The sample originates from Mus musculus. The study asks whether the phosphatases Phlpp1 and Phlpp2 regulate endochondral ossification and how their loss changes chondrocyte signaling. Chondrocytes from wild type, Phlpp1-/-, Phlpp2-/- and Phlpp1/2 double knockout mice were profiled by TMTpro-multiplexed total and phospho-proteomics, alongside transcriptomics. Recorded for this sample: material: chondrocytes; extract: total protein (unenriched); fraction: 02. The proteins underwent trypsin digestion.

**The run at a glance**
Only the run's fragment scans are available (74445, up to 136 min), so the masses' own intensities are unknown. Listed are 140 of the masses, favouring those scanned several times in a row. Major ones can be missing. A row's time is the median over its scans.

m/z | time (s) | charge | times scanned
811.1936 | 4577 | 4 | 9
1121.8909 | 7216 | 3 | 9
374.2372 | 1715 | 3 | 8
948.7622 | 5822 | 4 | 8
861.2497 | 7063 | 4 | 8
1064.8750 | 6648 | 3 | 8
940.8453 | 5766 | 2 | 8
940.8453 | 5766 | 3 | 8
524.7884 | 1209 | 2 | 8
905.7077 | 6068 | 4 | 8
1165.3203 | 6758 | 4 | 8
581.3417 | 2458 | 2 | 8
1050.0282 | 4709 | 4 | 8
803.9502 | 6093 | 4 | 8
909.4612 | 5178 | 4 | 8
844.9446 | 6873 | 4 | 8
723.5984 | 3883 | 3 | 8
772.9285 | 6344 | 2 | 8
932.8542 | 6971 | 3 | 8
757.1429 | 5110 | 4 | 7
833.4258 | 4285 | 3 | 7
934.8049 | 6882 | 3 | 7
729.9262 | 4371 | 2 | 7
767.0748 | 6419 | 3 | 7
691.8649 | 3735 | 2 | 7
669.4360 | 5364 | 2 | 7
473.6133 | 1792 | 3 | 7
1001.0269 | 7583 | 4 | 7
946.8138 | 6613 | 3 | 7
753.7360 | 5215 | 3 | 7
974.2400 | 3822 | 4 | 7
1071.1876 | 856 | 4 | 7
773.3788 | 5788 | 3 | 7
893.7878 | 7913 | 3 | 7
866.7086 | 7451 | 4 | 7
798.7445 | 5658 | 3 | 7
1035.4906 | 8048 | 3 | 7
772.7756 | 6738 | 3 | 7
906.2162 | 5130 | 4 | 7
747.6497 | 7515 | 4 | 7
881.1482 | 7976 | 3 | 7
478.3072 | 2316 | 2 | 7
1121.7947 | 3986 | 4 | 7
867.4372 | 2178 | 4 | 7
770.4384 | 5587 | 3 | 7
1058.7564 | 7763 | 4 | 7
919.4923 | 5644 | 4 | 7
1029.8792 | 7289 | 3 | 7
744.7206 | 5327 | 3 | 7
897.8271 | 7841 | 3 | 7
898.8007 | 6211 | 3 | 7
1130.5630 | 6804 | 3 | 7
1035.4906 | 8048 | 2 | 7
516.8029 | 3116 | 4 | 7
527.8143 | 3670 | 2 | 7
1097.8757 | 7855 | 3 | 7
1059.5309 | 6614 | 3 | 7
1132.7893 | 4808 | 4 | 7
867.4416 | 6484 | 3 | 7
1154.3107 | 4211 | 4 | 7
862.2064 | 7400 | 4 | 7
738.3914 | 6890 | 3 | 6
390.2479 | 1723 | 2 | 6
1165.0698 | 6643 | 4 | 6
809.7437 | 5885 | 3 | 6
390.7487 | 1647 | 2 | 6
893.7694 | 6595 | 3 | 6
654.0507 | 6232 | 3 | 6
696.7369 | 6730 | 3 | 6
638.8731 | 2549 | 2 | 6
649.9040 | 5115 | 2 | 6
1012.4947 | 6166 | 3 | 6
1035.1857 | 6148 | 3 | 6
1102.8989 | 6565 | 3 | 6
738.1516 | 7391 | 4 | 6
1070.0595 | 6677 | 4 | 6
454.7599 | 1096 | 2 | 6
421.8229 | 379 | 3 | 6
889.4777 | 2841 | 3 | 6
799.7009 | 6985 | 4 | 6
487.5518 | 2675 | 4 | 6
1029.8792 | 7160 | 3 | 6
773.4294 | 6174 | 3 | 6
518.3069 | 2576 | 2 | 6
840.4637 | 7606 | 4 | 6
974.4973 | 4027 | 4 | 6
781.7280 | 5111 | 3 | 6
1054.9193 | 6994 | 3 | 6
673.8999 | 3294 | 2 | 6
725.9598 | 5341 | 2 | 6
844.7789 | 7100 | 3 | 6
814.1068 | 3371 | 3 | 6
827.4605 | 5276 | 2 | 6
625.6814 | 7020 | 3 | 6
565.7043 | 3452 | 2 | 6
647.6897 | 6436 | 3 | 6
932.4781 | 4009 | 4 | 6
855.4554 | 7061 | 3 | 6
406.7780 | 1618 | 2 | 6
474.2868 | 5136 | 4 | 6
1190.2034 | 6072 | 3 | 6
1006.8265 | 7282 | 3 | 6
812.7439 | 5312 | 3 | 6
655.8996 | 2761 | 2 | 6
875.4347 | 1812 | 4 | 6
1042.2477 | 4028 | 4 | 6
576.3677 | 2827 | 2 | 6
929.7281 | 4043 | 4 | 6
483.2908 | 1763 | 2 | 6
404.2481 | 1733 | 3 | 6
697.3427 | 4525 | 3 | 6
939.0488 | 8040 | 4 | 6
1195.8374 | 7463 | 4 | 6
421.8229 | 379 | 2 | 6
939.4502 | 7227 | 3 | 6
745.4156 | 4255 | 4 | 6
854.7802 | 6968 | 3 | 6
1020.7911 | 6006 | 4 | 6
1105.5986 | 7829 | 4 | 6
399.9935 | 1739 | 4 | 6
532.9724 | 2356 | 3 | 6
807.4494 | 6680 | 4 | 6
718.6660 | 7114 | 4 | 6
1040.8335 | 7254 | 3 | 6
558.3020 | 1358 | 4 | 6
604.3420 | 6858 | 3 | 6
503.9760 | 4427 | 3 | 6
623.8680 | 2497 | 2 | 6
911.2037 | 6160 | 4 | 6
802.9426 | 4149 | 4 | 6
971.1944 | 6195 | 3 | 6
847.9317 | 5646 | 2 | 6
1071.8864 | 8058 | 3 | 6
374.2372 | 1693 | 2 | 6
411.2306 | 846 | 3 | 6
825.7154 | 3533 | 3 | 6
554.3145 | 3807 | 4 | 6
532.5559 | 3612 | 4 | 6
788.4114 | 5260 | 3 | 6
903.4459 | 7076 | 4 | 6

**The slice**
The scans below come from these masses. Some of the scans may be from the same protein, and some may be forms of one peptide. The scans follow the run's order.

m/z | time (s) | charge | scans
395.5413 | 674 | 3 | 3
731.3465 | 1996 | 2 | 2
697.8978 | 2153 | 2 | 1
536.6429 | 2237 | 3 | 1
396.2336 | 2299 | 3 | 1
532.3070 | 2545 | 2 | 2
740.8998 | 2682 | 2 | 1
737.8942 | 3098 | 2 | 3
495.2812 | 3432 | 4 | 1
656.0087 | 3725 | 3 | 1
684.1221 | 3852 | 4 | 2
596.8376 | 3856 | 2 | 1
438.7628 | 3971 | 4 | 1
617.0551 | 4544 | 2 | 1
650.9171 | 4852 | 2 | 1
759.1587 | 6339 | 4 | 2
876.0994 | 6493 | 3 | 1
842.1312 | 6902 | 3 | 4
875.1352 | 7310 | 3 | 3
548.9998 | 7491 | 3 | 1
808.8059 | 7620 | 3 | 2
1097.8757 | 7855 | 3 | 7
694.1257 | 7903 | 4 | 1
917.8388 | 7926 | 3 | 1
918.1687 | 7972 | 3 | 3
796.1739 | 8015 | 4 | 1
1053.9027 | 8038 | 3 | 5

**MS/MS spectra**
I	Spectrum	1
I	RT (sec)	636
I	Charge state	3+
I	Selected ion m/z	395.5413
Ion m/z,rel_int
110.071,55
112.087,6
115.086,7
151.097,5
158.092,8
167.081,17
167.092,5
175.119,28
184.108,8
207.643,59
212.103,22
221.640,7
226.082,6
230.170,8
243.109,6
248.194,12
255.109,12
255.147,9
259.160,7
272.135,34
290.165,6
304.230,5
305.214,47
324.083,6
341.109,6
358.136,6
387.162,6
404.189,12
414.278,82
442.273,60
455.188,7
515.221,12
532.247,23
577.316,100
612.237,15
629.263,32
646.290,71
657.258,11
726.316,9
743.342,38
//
Interpretation: (tmtpro)-HPNQDNR - 99%
Peak labels:
110.071  imm. H
112.087  imm. R-NH3
158.092  y1-NH3
175.119  y1
184.108  int. PN-CO
212.103  int. PN
221.640  b1^2
243.109  int. NQ
272.135  y2-NH3
305.214  intact tag
358.136  int. NQD
387.162  y3-NH3
404.189  y3
414.278  a1
442.273  b1
455.188  int. PNQD
515.221  y4-NH3
532.247  y4
629.263  y5-NH3
646.290  y5
726.316  y6-NH3
743.342  y6

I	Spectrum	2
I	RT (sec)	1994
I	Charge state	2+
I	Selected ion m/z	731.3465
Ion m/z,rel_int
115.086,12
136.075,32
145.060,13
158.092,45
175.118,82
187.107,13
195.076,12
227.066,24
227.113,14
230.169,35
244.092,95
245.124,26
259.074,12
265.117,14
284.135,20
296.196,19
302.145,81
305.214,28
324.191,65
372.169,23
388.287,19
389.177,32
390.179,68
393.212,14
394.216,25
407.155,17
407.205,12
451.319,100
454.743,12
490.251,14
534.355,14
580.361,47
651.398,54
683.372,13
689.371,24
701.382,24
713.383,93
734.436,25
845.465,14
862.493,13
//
Interpretation: DQYEQM(ox)AEK(tmtpro) - 99%
Peak labels:
136.075  imm. Y
227.066  b2-NH3
244.092  b2
305.214  intact tag
407.155  b3
451.319  y1
454.743  y5-H2O^2
580.361  y2
651.398  y3
734.436  y4-CH4SO
862.493  y5-CH4SO

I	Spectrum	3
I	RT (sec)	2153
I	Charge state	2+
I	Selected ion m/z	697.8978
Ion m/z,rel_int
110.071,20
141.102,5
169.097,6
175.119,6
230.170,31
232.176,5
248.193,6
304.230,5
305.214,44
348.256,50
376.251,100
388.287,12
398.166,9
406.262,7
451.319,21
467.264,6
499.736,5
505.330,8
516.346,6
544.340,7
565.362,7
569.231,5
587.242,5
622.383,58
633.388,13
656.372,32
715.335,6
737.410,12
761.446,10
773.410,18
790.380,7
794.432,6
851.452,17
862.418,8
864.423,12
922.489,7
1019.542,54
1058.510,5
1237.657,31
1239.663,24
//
Interpretation: (tmtpro)-APAGGN(deam)GNK(tmtpro) - 99%
Peak labels:
141.102  int. PA-CO
169.097  int. PA
305.214  intact tag
348.256  a1
376.251  b1
398.166  int. PAGGN(deam)
451.319  y1
516.346  a3
544.340  b3
565.362  y2
622.383  y3
737.410  y4
773.410  b6
794.432  y5
851.452  y6
922.489  y7
1019.542  y8

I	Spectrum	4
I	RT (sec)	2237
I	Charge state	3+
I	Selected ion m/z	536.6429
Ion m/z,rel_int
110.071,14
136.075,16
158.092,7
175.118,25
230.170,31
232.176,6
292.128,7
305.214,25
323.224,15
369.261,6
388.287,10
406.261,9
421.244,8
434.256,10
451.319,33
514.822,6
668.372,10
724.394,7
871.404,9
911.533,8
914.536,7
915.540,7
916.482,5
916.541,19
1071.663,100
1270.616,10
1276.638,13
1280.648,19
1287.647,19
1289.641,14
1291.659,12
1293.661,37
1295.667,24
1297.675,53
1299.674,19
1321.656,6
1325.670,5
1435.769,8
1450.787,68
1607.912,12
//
Interpretation: (tmtpro)-K(tmtpro)YQYQNR - 90%
Peak labels:
136.075  imm. Y
158.092  y1-NH3
175.118  y1
305.214  intact tag
369.261  b1^2
514.822  b3^2
871.404  y6
1607.912  p

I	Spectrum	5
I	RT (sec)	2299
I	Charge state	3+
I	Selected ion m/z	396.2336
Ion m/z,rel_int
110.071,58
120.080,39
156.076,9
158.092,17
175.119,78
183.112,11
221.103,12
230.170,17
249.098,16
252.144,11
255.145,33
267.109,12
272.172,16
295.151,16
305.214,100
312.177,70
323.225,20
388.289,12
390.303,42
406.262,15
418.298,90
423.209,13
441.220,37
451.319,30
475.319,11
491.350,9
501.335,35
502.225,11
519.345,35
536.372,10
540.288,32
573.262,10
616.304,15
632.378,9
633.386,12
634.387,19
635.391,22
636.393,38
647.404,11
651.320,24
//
Interpretation: (tmtpro)-LTQVEHR - 99%
Peak labels:
110.071  imm. H
158.092  y1-NH3
175.119  y1
249.098  int. EH-H2O
267.109  int. EH
295.151  y2-NH3
305.214  intact tag
312.177  y2
390.303  a1
418.298  b1
423.209  y3-H2O
441.220  y3
491.350  a2
501.335  b2-H2O
519.345  b2
540.288  y4
647.404  b3
651.320  y5-NH3

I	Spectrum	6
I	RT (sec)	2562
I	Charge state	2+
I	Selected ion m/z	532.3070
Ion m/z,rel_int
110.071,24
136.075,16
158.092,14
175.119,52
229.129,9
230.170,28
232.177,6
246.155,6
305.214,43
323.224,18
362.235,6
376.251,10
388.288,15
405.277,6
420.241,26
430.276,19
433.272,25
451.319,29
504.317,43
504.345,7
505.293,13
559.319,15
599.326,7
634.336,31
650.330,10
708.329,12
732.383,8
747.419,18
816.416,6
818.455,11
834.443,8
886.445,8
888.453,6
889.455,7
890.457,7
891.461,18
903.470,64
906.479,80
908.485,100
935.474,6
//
Interpretation: (tmtpro)-AEELAAR - 98%
Peak labels:
158.092  y1-NH3
175.119  y1
229.129  y2-NH3
246.155  y2
305.214  intact tag
376.251  b1
430.276  y4
505.293  b2
559.319  y5
634.336  b3
747.419  b4
818.455  b5

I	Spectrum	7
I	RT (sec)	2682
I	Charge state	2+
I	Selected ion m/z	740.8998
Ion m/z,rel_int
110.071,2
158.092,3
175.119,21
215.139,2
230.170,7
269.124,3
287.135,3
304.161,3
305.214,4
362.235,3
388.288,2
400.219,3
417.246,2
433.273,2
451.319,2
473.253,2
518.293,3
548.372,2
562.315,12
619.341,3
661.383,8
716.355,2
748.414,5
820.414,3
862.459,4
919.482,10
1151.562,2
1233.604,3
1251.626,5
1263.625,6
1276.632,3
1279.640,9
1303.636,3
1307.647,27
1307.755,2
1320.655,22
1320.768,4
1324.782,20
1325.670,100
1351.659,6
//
Interpretation: (tmtpro)-GAEVSNTTLER - 99%
Peak labels:
158.092  y1-NH3
175.119  y1
287.135  y2-NH3
304.161  y2
305.214  intact tag
362.235  b1
400.219  y3-NH3
417.246  y3
433.273  b2
518.293  y4
562.315  b3
619.341  y5
661.383  b4
716.355  y6-NH3
748.414  b5
820.414  y7
862.459  b6
919.482  y8

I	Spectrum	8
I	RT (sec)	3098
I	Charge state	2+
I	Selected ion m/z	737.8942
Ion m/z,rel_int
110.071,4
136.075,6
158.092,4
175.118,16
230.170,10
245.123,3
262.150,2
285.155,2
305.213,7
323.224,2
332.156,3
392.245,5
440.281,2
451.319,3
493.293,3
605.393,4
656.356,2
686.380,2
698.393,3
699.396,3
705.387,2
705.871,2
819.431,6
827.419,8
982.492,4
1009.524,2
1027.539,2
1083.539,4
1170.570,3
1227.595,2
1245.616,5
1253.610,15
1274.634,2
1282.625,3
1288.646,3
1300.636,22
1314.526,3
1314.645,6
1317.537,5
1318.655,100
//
Interpretation: (tmtpro)-STYGGGLSVSSR - 99%
Peak labels:
136.075  imm. Y
158.092  y1-NH3
175.118  y1
245.123  y2-NH3
262.150  y2
285.155  int. GGGL
305.213  intact tag
332.156  y3-NH3
392.245  b1
493.293  b2
656.356  b3
705.387  y7
819.431  y9
827.419  b6
982.492  y10
1009.524  b8-H2O
1027.539  b8
1083.539  y11

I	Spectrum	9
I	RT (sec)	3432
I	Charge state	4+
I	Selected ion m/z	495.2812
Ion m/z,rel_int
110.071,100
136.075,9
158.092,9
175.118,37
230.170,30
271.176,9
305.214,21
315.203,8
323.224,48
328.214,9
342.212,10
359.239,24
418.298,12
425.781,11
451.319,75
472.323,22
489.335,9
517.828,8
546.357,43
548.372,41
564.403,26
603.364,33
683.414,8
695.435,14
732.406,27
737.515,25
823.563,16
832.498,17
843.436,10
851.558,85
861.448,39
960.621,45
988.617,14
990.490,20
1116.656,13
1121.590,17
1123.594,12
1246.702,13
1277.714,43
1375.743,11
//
Interpretation: (tmtpro)-K(tmtpro)NHEEEMLALR - 99%
Peak labels:
110.071  imm. H
158.092  y1-NH3
175.118  y1
271.176  y2-NH3
305.214  intact tag
342.212  y3-NH3
359.239  y3
472.323  y4
603.364  y5
732.406  y6
737.515  b1
823.563  a2
843.436  y7-H2O
851.558  b2
861.448  y7
960.621  a3
988.617  b3
990.490  y8
1246.702  b5
1375.743  b6

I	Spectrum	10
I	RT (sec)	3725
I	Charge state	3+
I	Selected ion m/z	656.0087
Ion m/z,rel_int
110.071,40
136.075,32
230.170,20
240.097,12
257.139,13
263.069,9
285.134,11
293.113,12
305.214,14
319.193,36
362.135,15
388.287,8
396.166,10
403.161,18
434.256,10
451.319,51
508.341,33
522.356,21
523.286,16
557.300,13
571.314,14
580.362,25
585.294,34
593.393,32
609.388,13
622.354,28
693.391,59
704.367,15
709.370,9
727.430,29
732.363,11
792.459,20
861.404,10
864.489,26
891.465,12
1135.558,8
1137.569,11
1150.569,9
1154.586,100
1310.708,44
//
Interpretation: (tmtpro)-SMVAVM(ox)DSDTTGK(tmtpro) - 99%
Peak labels:
305.214  intact tag
362.135  int. VM(ox)D
451.319  y1
508.341  y2
523.286  b2
609.388  y3
622.354  b3
693.391  b4
792.459  b5

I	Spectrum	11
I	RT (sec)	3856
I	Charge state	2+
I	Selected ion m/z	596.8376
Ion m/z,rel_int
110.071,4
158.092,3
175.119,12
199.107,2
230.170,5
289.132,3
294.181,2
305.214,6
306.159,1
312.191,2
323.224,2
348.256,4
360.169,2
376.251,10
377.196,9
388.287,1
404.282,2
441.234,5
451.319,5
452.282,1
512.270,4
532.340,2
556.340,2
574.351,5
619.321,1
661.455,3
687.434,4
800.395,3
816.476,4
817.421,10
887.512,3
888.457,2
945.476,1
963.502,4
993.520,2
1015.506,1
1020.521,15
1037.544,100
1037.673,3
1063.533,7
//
Interpretation: (tmtpro)-APTLEAMR - 99%
Peak labels:
158.092  y1-NH3
175.119  y1
289.132  y2-NH3
294.181  int. PTL-H2O
305.214  intact tag
306.159  y2
312.191  int. PTL
348.256  a1
360.169  y3-NH3
376.251  b1
377.196  y3
441.234  int. PTLE
512.270  int. PTLEA
556.340  b3-H2O
574.351  b3
619.321  y5
687.434  b4
800.395  y7-NH3
816.476  b5
817.421  y7
887.512  b6

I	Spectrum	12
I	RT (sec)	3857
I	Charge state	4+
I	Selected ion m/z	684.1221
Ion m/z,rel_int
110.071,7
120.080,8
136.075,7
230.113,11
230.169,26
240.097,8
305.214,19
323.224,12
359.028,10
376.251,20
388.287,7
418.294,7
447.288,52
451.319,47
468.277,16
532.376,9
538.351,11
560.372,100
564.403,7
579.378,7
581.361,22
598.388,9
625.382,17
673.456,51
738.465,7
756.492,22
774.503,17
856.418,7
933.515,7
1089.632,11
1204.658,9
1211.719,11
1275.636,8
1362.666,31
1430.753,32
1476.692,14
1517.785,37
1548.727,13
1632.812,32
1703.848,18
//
Interpretation: (tmtpro)-AALLTQQADSPEDREPQQK(tmtpro) - 99%
Peak labels:
230.113  int. TQ
305.214  intact tag
376.251  b1
447.288  b2
451.319  y1
532.376  a3
560.372  b3
579.378  y2
673.456  b4
756.492  b5-H2O
774.503  b5
1089.632  y6
1204.658  y7
1430.753  y9
1517.785  y10
1632.812  y11
1703.848  y12

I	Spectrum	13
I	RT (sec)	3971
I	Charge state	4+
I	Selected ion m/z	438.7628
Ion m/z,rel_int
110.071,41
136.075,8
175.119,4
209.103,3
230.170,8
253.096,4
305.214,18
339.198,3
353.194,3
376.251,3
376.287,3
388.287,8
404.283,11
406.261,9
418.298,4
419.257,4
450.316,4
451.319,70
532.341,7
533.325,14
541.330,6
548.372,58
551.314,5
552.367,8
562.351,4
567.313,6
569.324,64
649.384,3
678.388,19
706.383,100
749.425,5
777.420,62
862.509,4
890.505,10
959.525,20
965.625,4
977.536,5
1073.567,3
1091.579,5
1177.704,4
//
Interpretation: (tmtpro)-TYHALSNLPK(tmtpro) - 99%
Peak labels:
110.071  imm. H
136.075  imm. Y
209.103  int. HA
305.214  intact tag
406.261  b1
451.319  y1
541.330  a2
548.372  y2
551.314  b2-H2O
569.324  b2
678.388  a3
706.383  b3
749.425  a4
777.420  b4
862.509  a5
890.505  b5
959.525  b6-H2O
977.536  b6
1073.567  b7-H2O
1091.579  b7

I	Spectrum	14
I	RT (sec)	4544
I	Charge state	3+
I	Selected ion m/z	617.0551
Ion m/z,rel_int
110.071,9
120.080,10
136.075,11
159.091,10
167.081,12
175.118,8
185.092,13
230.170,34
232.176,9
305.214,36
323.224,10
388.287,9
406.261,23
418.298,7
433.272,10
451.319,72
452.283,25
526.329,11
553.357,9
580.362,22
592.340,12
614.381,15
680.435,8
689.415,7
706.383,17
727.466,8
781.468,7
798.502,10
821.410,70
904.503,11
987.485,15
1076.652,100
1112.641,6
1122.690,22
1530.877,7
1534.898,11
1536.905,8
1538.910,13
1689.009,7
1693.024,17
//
Interpretation: (tmtpro)-K(tmtpro)WQAIYK(tmtpro) - 99%
Peak labels:
136.075  imm. Y
159.091  imm. W
305.214  intact tag
451.319  y1
526.329  b3^2
614.381  y2
727.466  y3
798.502  y4
1112.641  y6
1122.690  b4

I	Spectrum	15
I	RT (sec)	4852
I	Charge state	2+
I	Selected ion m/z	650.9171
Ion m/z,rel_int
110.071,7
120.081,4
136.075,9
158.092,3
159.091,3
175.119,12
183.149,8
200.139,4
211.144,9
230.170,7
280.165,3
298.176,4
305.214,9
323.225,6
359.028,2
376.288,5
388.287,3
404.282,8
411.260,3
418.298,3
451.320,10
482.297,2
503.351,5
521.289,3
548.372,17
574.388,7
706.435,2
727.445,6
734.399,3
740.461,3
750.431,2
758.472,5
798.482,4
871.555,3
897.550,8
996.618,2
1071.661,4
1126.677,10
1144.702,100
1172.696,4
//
Interpretation: (tmtpro)-VVAPSIIAAR - 99%
Peak labels:
158.092  y1-NH3
175.119  y1
280.165  int. PSI-H2O
298.176  int. PSI
305.214  intact tag
376.288  a1
404.282  b1
411.260  int. PSII
482.297  int. PSIIA
503.351  b2
574.388  b3
727.445  y7
740.461  b5-H2O
758.472  b5
798.482  y8
871.555  b6
897.550  y9

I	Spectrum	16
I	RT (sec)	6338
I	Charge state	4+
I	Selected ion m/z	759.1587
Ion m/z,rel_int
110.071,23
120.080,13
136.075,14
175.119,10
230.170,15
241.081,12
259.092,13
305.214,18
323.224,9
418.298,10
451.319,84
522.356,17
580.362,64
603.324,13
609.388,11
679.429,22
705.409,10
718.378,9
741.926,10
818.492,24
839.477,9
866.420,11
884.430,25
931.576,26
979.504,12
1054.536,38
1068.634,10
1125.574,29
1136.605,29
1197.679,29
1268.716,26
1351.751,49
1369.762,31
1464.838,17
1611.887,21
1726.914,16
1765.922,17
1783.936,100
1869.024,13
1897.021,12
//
Interpretation: (tmtpro)-DATLLIHEATLEDGLEEEAVEK(tmtpro) - 99%
Peak labels:
110.071  imm. H
241.081  int. EE-H2O
259.092  int. EE
305.214  intact tag
451.319  y1
580.362  y2
679.429  y3
705.409  b4
741.926  b11^2
818.492  b5
931.576  b6
1068.634  b7
1197.679  b8
1268.716  b9
1351.751  b10-H2O
1369.762  b10
1464.838  b11-H2O
1611.887  b12
1726.914  b13
1783.936  b14
1869.024  a15
1897.021  b15
Likely co-fragmented peptide: (tmtpro)-EYAESIGAIVVETSAK(tmtpro), 3+, precursor 759.09. Ions: y2 522.356, y3 609.388, y5 839.477, b5 884.430, b7 1054.536, b8 1125.574

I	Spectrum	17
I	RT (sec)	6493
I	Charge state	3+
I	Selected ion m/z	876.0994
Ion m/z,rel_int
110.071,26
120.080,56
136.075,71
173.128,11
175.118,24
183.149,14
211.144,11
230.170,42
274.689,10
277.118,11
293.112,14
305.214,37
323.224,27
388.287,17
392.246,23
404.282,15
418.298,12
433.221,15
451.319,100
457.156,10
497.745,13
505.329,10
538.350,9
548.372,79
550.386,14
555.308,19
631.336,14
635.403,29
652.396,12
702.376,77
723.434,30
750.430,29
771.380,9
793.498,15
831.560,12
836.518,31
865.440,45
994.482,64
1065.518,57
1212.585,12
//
Interpretation: (tmtpro)-SYFYEAFEGYDSIDSPK(tmtpro) - 99%
Peak labels:
120.080  imm. F
136.075  imm. Y
274.689  y2^2
277.118  int. FE
293.112  int. YE
305.214  intact tag
392.246  b1
451.319  y1
548.372  y2
555.308  b2
635.403  y3
702.376  b3
750.430  y4
865.440  b4
994.482  b5
1065.518  b6
1212.585  b7

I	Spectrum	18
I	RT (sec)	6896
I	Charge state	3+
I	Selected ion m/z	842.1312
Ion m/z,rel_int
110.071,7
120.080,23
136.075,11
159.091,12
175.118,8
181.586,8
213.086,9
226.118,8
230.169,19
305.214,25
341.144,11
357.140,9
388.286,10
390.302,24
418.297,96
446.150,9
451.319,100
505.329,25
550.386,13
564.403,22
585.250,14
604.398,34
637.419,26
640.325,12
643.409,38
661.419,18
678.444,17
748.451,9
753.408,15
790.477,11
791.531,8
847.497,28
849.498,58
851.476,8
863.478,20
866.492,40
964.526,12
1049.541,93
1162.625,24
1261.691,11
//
Interpretation: (tmtpro)-ISVGSDADLVIWDPDSVK(tmtpro) - 99%
Peak labels:
159.091  imm. W
213.086  int. DP
305.214  intact tag
390.302  a1
418.297  b1
451.319  y1
505.329  b2
550.386  y2
604.398  b3
637.419  y3
643.409  b4-H2O
661.419  b4
748.451  b5
849.498  y5
863.478  b6
964.526  y6
1049.541  b8
1162.625  b9
1261.691  b10
Likely co-fragmented peptide: (tmtpro)-LPQFGISTPGSDLDINIK(tmtpro), 3+, precursor 841.82. Ions: y2 564.403, y3 678.444, b4 790.477, y4 791.531, b5 847.497

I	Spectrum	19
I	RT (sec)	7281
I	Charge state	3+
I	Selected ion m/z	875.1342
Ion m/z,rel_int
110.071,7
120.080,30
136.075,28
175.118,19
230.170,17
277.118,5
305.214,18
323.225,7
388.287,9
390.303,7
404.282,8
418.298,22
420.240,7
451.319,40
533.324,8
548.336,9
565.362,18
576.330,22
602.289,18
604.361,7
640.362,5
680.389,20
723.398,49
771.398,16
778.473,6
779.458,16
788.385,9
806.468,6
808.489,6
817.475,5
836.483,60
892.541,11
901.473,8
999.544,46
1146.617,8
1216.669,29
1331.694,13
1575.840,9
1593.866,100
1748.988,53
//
Interpretation: (tmtpro)-DGVFLYFEDNAGVIVN(deam)NK(tmtpro) - 98%
Peak labels:
120.080  imm. F
136.075  imm. Y
277.118  int. FE
305.214  intact tag
420.240  b1
451.319  y1
548.336  a3
565.362  y2
576.330  b3
680.389  y3
723.398  b4
779.458  y4
808.489  a5
836.483  b5
892.541  y5
999.544  b6
1146.617  b7

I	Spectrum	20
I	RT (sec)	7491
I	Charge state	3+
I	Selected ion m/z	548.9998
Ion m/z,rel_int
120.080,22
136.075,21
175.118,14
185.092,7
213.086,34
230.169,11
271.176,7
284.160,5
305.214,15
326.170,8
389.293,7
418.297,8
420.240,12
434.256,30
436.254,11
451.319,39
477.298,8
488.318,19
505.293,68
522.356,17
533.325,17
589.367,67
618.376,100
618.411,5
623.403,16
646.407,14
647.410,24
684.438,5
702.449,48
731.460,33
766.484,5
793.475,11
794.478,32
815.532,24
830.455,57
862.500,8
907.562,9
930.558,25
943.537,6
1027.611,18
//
Interpretation: (tmtpro)-EALPDILTSIIR - 99%
Peak labels:
175.118  y1
185.092  int. PD-CO
213.086  int. PD
271.176  y2-NH3
305.214  intact tag
326.170  int. LPD
434.256  b1
477.298  a2
488.318  y4
505.293  b2
589.367  y5
618.376  b3
684.438  y6-H2O
702.449  y6
815.532  y7
830.455  b5
930.558  y8
943.537  b6
1027.611  y9

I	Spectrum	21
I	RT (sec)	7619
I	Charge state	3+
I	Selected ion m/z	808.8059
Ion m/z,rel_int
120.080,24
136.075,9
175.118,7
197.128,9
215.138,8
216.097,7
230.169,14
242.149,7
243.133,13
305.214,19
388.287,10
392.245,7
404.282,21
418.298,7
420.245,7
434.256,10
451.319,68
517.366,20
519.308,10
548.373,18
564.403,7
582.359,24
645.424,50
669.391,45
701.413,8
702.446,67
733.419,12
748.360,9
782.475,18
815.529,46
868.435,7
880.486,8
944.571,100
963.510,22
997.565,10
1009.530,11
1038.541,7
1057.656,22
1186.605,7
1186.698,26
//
Interpretation: (tmtpro)-VLQGLEIELQSQLSMK(tmtpro) - 99%
Peak labels:
215.138  int. LE-CO
216.097  int. QS
242.149  int. LQ
243.133  int. LE
305.214  intact tag
404.282  b1
451.319  y1
517.366  b2
582.359  y2
645.424  b3
669.391  y3
702.446  b4
782.475  y4
815.529  b5
944.571  b6
997.565  y6
1057.656  b7
1186.698  b8

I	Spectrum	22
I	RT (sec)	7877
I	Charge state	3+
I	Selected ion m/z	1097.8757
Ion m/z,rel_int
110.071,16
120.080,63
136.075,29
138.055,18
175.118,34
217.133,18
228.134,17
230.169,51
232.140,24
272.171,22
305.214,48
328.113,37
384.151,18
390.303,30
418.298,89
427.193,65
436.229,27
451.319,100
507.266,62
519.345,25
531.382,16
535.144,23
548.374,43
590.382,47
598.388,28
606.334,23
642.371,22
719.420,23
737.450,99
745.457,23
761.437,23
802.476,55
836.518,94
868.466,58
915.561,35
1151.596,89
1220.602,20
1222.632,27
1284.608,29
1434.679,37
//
Interpretation: (tmtpro)-LLDDGFGM(ox)DPFPDDLTAPWPEWALPR - 90%
Peak labels:
120.080  imm. F
175.118  y1
272.171  y2
305.214  intact tag
328.113  int. PDD
390.303  a1
418.298  b1
531.382  b2
642.371  y5
761.437  b4
868.466  y7
1151.596  y9
1220.602  b9-CH4SO
1222.632  y10
1284.608  b9

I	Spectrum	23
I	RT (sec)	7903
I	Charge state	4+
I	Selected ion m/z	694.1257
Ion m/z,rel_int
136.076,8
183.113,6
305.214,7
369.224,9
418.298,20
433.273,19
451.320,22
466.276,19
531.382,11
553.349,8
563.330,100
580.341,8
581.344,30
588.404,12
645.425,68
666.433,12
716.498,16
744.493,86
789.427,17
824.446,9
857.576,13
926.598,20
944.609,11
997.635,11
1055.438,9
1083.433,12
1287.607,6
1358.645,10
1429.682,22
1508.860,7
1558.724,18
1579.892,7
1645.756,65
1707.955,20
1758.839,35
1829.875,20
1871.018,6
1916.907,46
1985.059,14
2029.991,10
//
Interpretation: no confident match

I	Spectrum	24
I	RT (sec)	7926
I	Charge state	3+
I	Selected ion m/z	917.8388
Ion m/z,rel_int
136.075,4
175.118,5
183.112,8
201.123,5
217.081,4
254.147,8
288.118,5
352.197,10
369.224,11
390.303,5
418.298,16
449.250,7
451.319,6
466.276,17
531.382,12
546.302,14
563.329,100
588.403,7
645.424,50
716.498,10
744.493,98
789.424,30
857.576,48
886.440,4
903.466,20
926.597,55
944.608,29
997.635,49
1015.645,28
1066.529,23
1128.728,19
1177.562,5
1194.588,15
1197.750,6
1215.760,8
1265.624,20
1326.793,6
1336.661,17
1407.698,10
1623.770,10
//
Interpretation: (tmtpro)-ILGGVISAISEAAAQYNPEPPPPR - 99%
Peak labels:
136.075  imm. Y
175.118  y1
183.112  int. IS-H2O
201.123  int. IS
217.081  int. SE
288.118  int. SEA
352.197  y3-NH3
369.224  y3
390.303  a1
418.298  b1
449.250  y4-NH3
466.276  y4
531.382  b2
546.302  y5-NH3
563.329  y5
588.403  b3
645.424  b4
716.498  a5
744.493  b5
789.424  y7
857.576  b6
886.440  y8-NH3
903.466  y8
926.597  b7-H2O
944.608  b7
997.635  b8-H2O
1015.645  b8
1066.529  y9
1128.728  b9
1177.562  y10-NH3
1194.588  y10
1197.750  b10-H2O
1215.760  b10
1265.624  y11
1326.793  b11-H2O
1336.661  y12
1407.698  y13
1623.770  y15

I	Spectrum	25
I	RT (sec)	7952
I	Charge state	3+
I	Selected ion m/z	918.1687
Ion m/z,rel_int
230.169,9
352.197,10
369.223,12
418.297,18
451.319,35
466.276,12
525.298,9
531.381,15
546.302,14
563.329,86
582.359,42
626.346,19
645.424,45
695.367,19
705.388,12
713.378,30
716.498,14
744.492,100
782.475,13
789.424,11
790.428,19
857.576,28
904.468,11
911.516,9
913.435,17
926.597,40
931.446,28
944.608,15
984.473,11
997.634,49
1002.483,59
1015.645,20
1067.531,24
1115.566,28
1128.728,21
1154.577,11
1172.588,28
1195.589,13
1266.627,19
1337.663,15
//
Relative to scan 24, this peptide measures about 0.99 Da heavier. The peaks in common include scan 24's b6, b7, b8, b9, y3, y4, y5 and y7.
Interpretation: (tmtpro)-ILGGVISAISEAAAQYN(deam)PEPPPPR - 90%
Peak labels:
352.197  y3-NH3
369.223  y3
418.297  b1
466.276  y4
531.381  b2
546.302  y5-NH3
563.329  y5
645.424  b4
716.498  a5
744.492  b5
789.424  y7
857.576  b6
926.597  b7-H2O
944.608  b7
997.634  b8-H2O
1015.645  b8
1128.728  b9

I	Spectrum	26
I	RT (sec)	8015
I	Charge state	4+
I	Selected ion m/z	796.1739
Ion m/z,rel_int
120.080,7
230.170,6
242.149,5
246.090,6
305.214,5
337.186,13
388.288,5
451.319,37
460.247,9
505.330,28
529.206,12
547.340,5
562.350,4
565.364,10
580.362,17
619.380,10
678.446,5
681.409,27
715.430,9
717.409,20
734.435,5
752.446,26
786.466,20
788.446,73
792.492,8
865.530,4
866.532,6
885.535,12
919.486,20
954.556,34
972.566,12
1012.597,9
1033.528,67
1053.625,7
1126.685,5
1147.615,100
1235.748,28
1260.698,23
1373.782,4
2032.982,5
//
Interpretation: (tmtpro)-LFVQLAGDDMEVSATELMNILNK(tmtpro) with a sodium ion in place of a proton (+21.982 Da) (unlocalised) - 40%; something else - 60%
Peak labels:
120.080  imm. F
305.214  intact tag
451.319  y1
565.364  b2
678.446  y3
792.492  b4
2032.982  b16

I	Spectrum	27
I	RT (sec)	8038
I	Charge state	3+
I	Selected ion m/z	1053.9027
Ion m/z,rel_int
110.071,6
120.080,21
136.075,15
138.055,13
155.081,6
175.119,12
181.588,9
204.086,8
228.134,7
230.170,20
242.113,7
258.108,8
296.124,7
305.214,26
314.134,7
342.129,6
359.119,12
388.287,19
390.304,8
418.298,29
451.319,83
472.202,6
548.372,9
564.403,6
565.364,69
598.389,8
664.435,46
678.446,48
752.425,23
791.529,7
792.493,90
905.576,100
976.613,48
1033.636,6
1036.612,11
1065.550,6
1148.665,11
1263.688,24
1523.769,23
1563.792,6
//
Interpretation: (tmtpro)-LFVQLAGDDMEVSATELMNILNK(tmtpro) - 98%
Peak labels:
120.080  imm. F
228.134  int. VQ
305.214  intact tag
359.119  int. AGDD
390.304  a1
418.298  b1
451.319  y1
565.364  b2
664.435  b3
678.446  y3
791.529  y4
792.493  b4
905.576  b5
976.613  b6
1033.636  b7
1036.612  y6
1148.665  b8
1263.688  b9
1523.769  b11

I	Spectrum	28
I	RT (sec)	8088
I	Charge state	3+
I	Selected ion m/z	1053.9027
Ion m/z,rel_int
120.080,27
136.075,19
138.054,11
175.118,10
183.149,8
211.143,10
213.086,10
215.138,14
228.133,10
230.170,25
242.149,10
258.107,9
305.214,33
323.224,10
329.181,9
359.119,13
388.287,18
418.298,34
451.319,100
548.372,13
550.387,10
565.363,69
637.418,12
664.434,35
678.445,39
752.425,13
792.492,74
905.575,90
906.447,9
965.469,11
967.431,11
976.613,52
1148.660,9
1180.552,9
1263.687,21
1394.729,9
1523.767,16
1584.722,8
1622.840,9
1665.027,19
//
Same precursor as scan 27. Recurring here: that scan's b4, b5, b6, b8, b9, b11, y1 and y3.
Interpretation: (tmtpro)-LFVQLAGDDMEVSATELMNILNK(tmtpro) - 99%
Peak labels:
120.080  imm. F
228.133  int. VQ
242.149  int. QL
305.214  intact tag
359.119  int. AGDD
418.298  b1
451.319  y1
565.363  b2
664.434  b3
678.445  y3
792.492  b4
905.575  b5
976.613  b6
1148.660  b8
1263.687  b9
1394.729  b10
1523.767  b11
1622.840  b12

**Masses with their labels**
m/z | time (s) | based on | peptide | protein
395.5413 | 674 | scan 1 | (tmtpro)-HPNQDNR | Cic
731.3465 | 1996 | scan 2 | DQYEQM(ox)AEK(tmtpro) | KRT16 of Homo sapiens (or a close relative), a contaminant
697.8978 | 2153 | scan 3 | (tmtpro)-APAGGN(deam)GNK(tmtpro) | Pcdhgc3
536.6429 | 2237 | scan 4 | (tmtpro)-K(tmtpro)YQYQNR | Pdcd10
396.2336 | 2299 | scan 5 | (tmtpro)-LTQVEHR | SERPINF1 of Bos taurus, a contaminant
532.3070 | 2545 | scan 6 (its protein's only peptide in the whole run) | (tmtpro)-AEELAAR | Ubxn1 (rests on one peptide)
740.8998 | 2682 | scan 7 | (tmtpro)-GAEVSNTTLER | Elac2
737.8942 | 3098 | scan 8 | (tmtpro)-STYGGGLSVSSR | KRT16 of Homo sapiens (or a close relative), a contaminant
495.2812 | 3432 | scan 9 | (tmtpro)-K(tmtpro)NHEEEMLALR | KRT16 of Homo sapiens (or a close relative), a contaminant
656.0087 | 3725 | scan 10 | (tmtpro)-SMVAVM(ox)DSDTTGK(tmtpro) | Capns1
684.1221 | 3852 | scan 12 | (tmtpro)-AALLTQQADSPEDREPQQK(tmtpro) | Elac2
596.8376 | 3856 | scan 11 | (tmtpro)-APTLEAMR | Mapk3
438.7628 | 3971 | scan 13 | (tmtpro)-TYHALSNLPK(tmtpro) | Psmd11
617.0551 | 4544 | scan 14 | (tmtpro)-K(tmtpro)WQAIYK(tmtpro) | Capns1
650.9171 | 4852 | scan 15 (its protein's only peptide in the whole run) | (tmtpro)-VVAPSIIAAR | Cnep1r1 (rests on one peptide)
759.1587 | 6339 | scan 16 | (tmtpro)-DATLLIHEATLEDGLEEEAVEK(tmtpro) | Elac2
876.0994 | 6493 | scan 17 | (tmtpro)-SYFYEAFEGYDSIDSPK(tmtpro) | Psmd11
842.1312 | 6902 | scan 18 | (tmtpro)-ISVGSDADLVIWDPDSVK(tmtpro) | Dpysl2
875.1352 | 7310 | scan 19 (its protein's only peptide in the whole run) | (tmtpro)-DGVFLYFEDNAGVIVN(deam)NK(tmtpro) | Rpl23 (rests on one peptide)
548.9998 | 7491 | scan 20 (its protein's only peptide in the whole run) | (tmtpro)-EALPDILTSIIR | Lonp2 (rests on one peptide)
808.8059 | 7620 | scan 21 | (tmtpro)-VLQGLEIELQSQLSMK(tmtpro) | KRT16 of Homo sapiens (or a close relative), a contaminant
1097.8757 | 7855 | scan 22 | (tmtpro)-LLDDGFGM(ox)DPFPDDLTAPWPEWALPR | Hspb8
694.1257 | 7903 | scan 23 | not assigned | -
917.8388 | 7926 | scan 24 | (tmtpro)-ILGGVISAISEAAAQYNPEPPPPR | Capns1
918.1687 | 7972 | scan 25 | (tmtpro)-ILGGVISAISEAAAQYN(deam)PEPPPPR | Capns1
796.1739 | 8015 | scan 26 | (tmtpro)-LFVQLAGDDMEVSATELMNILNK(tmtpro) and a sodium ion in place of a proton (+21.982 Da), position not fixed by the fragments (only a guess) | Capns1, if the peptide is right
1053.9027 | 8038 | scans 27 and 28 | (tmtpro)-LFVQLAGDDMEVSATELMNILNK(tmtpro) | Capns1

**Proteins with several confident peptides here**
- Scans 2, 8, 9 and 21: 4 peptides of Keratin, type I cytoskeletal 16 (KRT16, P08779, Homo sapiens), a common contaminant. These scans cover residues 44-55, 253-263, 291-299 and 339-354 of its 473 residues.
- Scans 7, 12 and 16: 3 peptides of Zinc phosphodiesterase ELAC protein 2 (Elac2, Q80Y81). These scans cover residues 609-619, 675-696 and 788-806 of its 831 residues.
- Scans 10, 14, 24, 25, 27 and 28: 4 peptides of Calpain small subunit 1 (Capns1, O88456). These scans cover residues 61-84, 104-126, 146-158 and 173-179 of its 268 residues. Scan 26 may belong here too.
- Scans 13 and 17: 2 peptides of 26S proteasome non-ATPase regulatory subunit 11 (Psmd11, Q8BG32). These scans cover residues 176-185 and 230-246 of its 422 residues.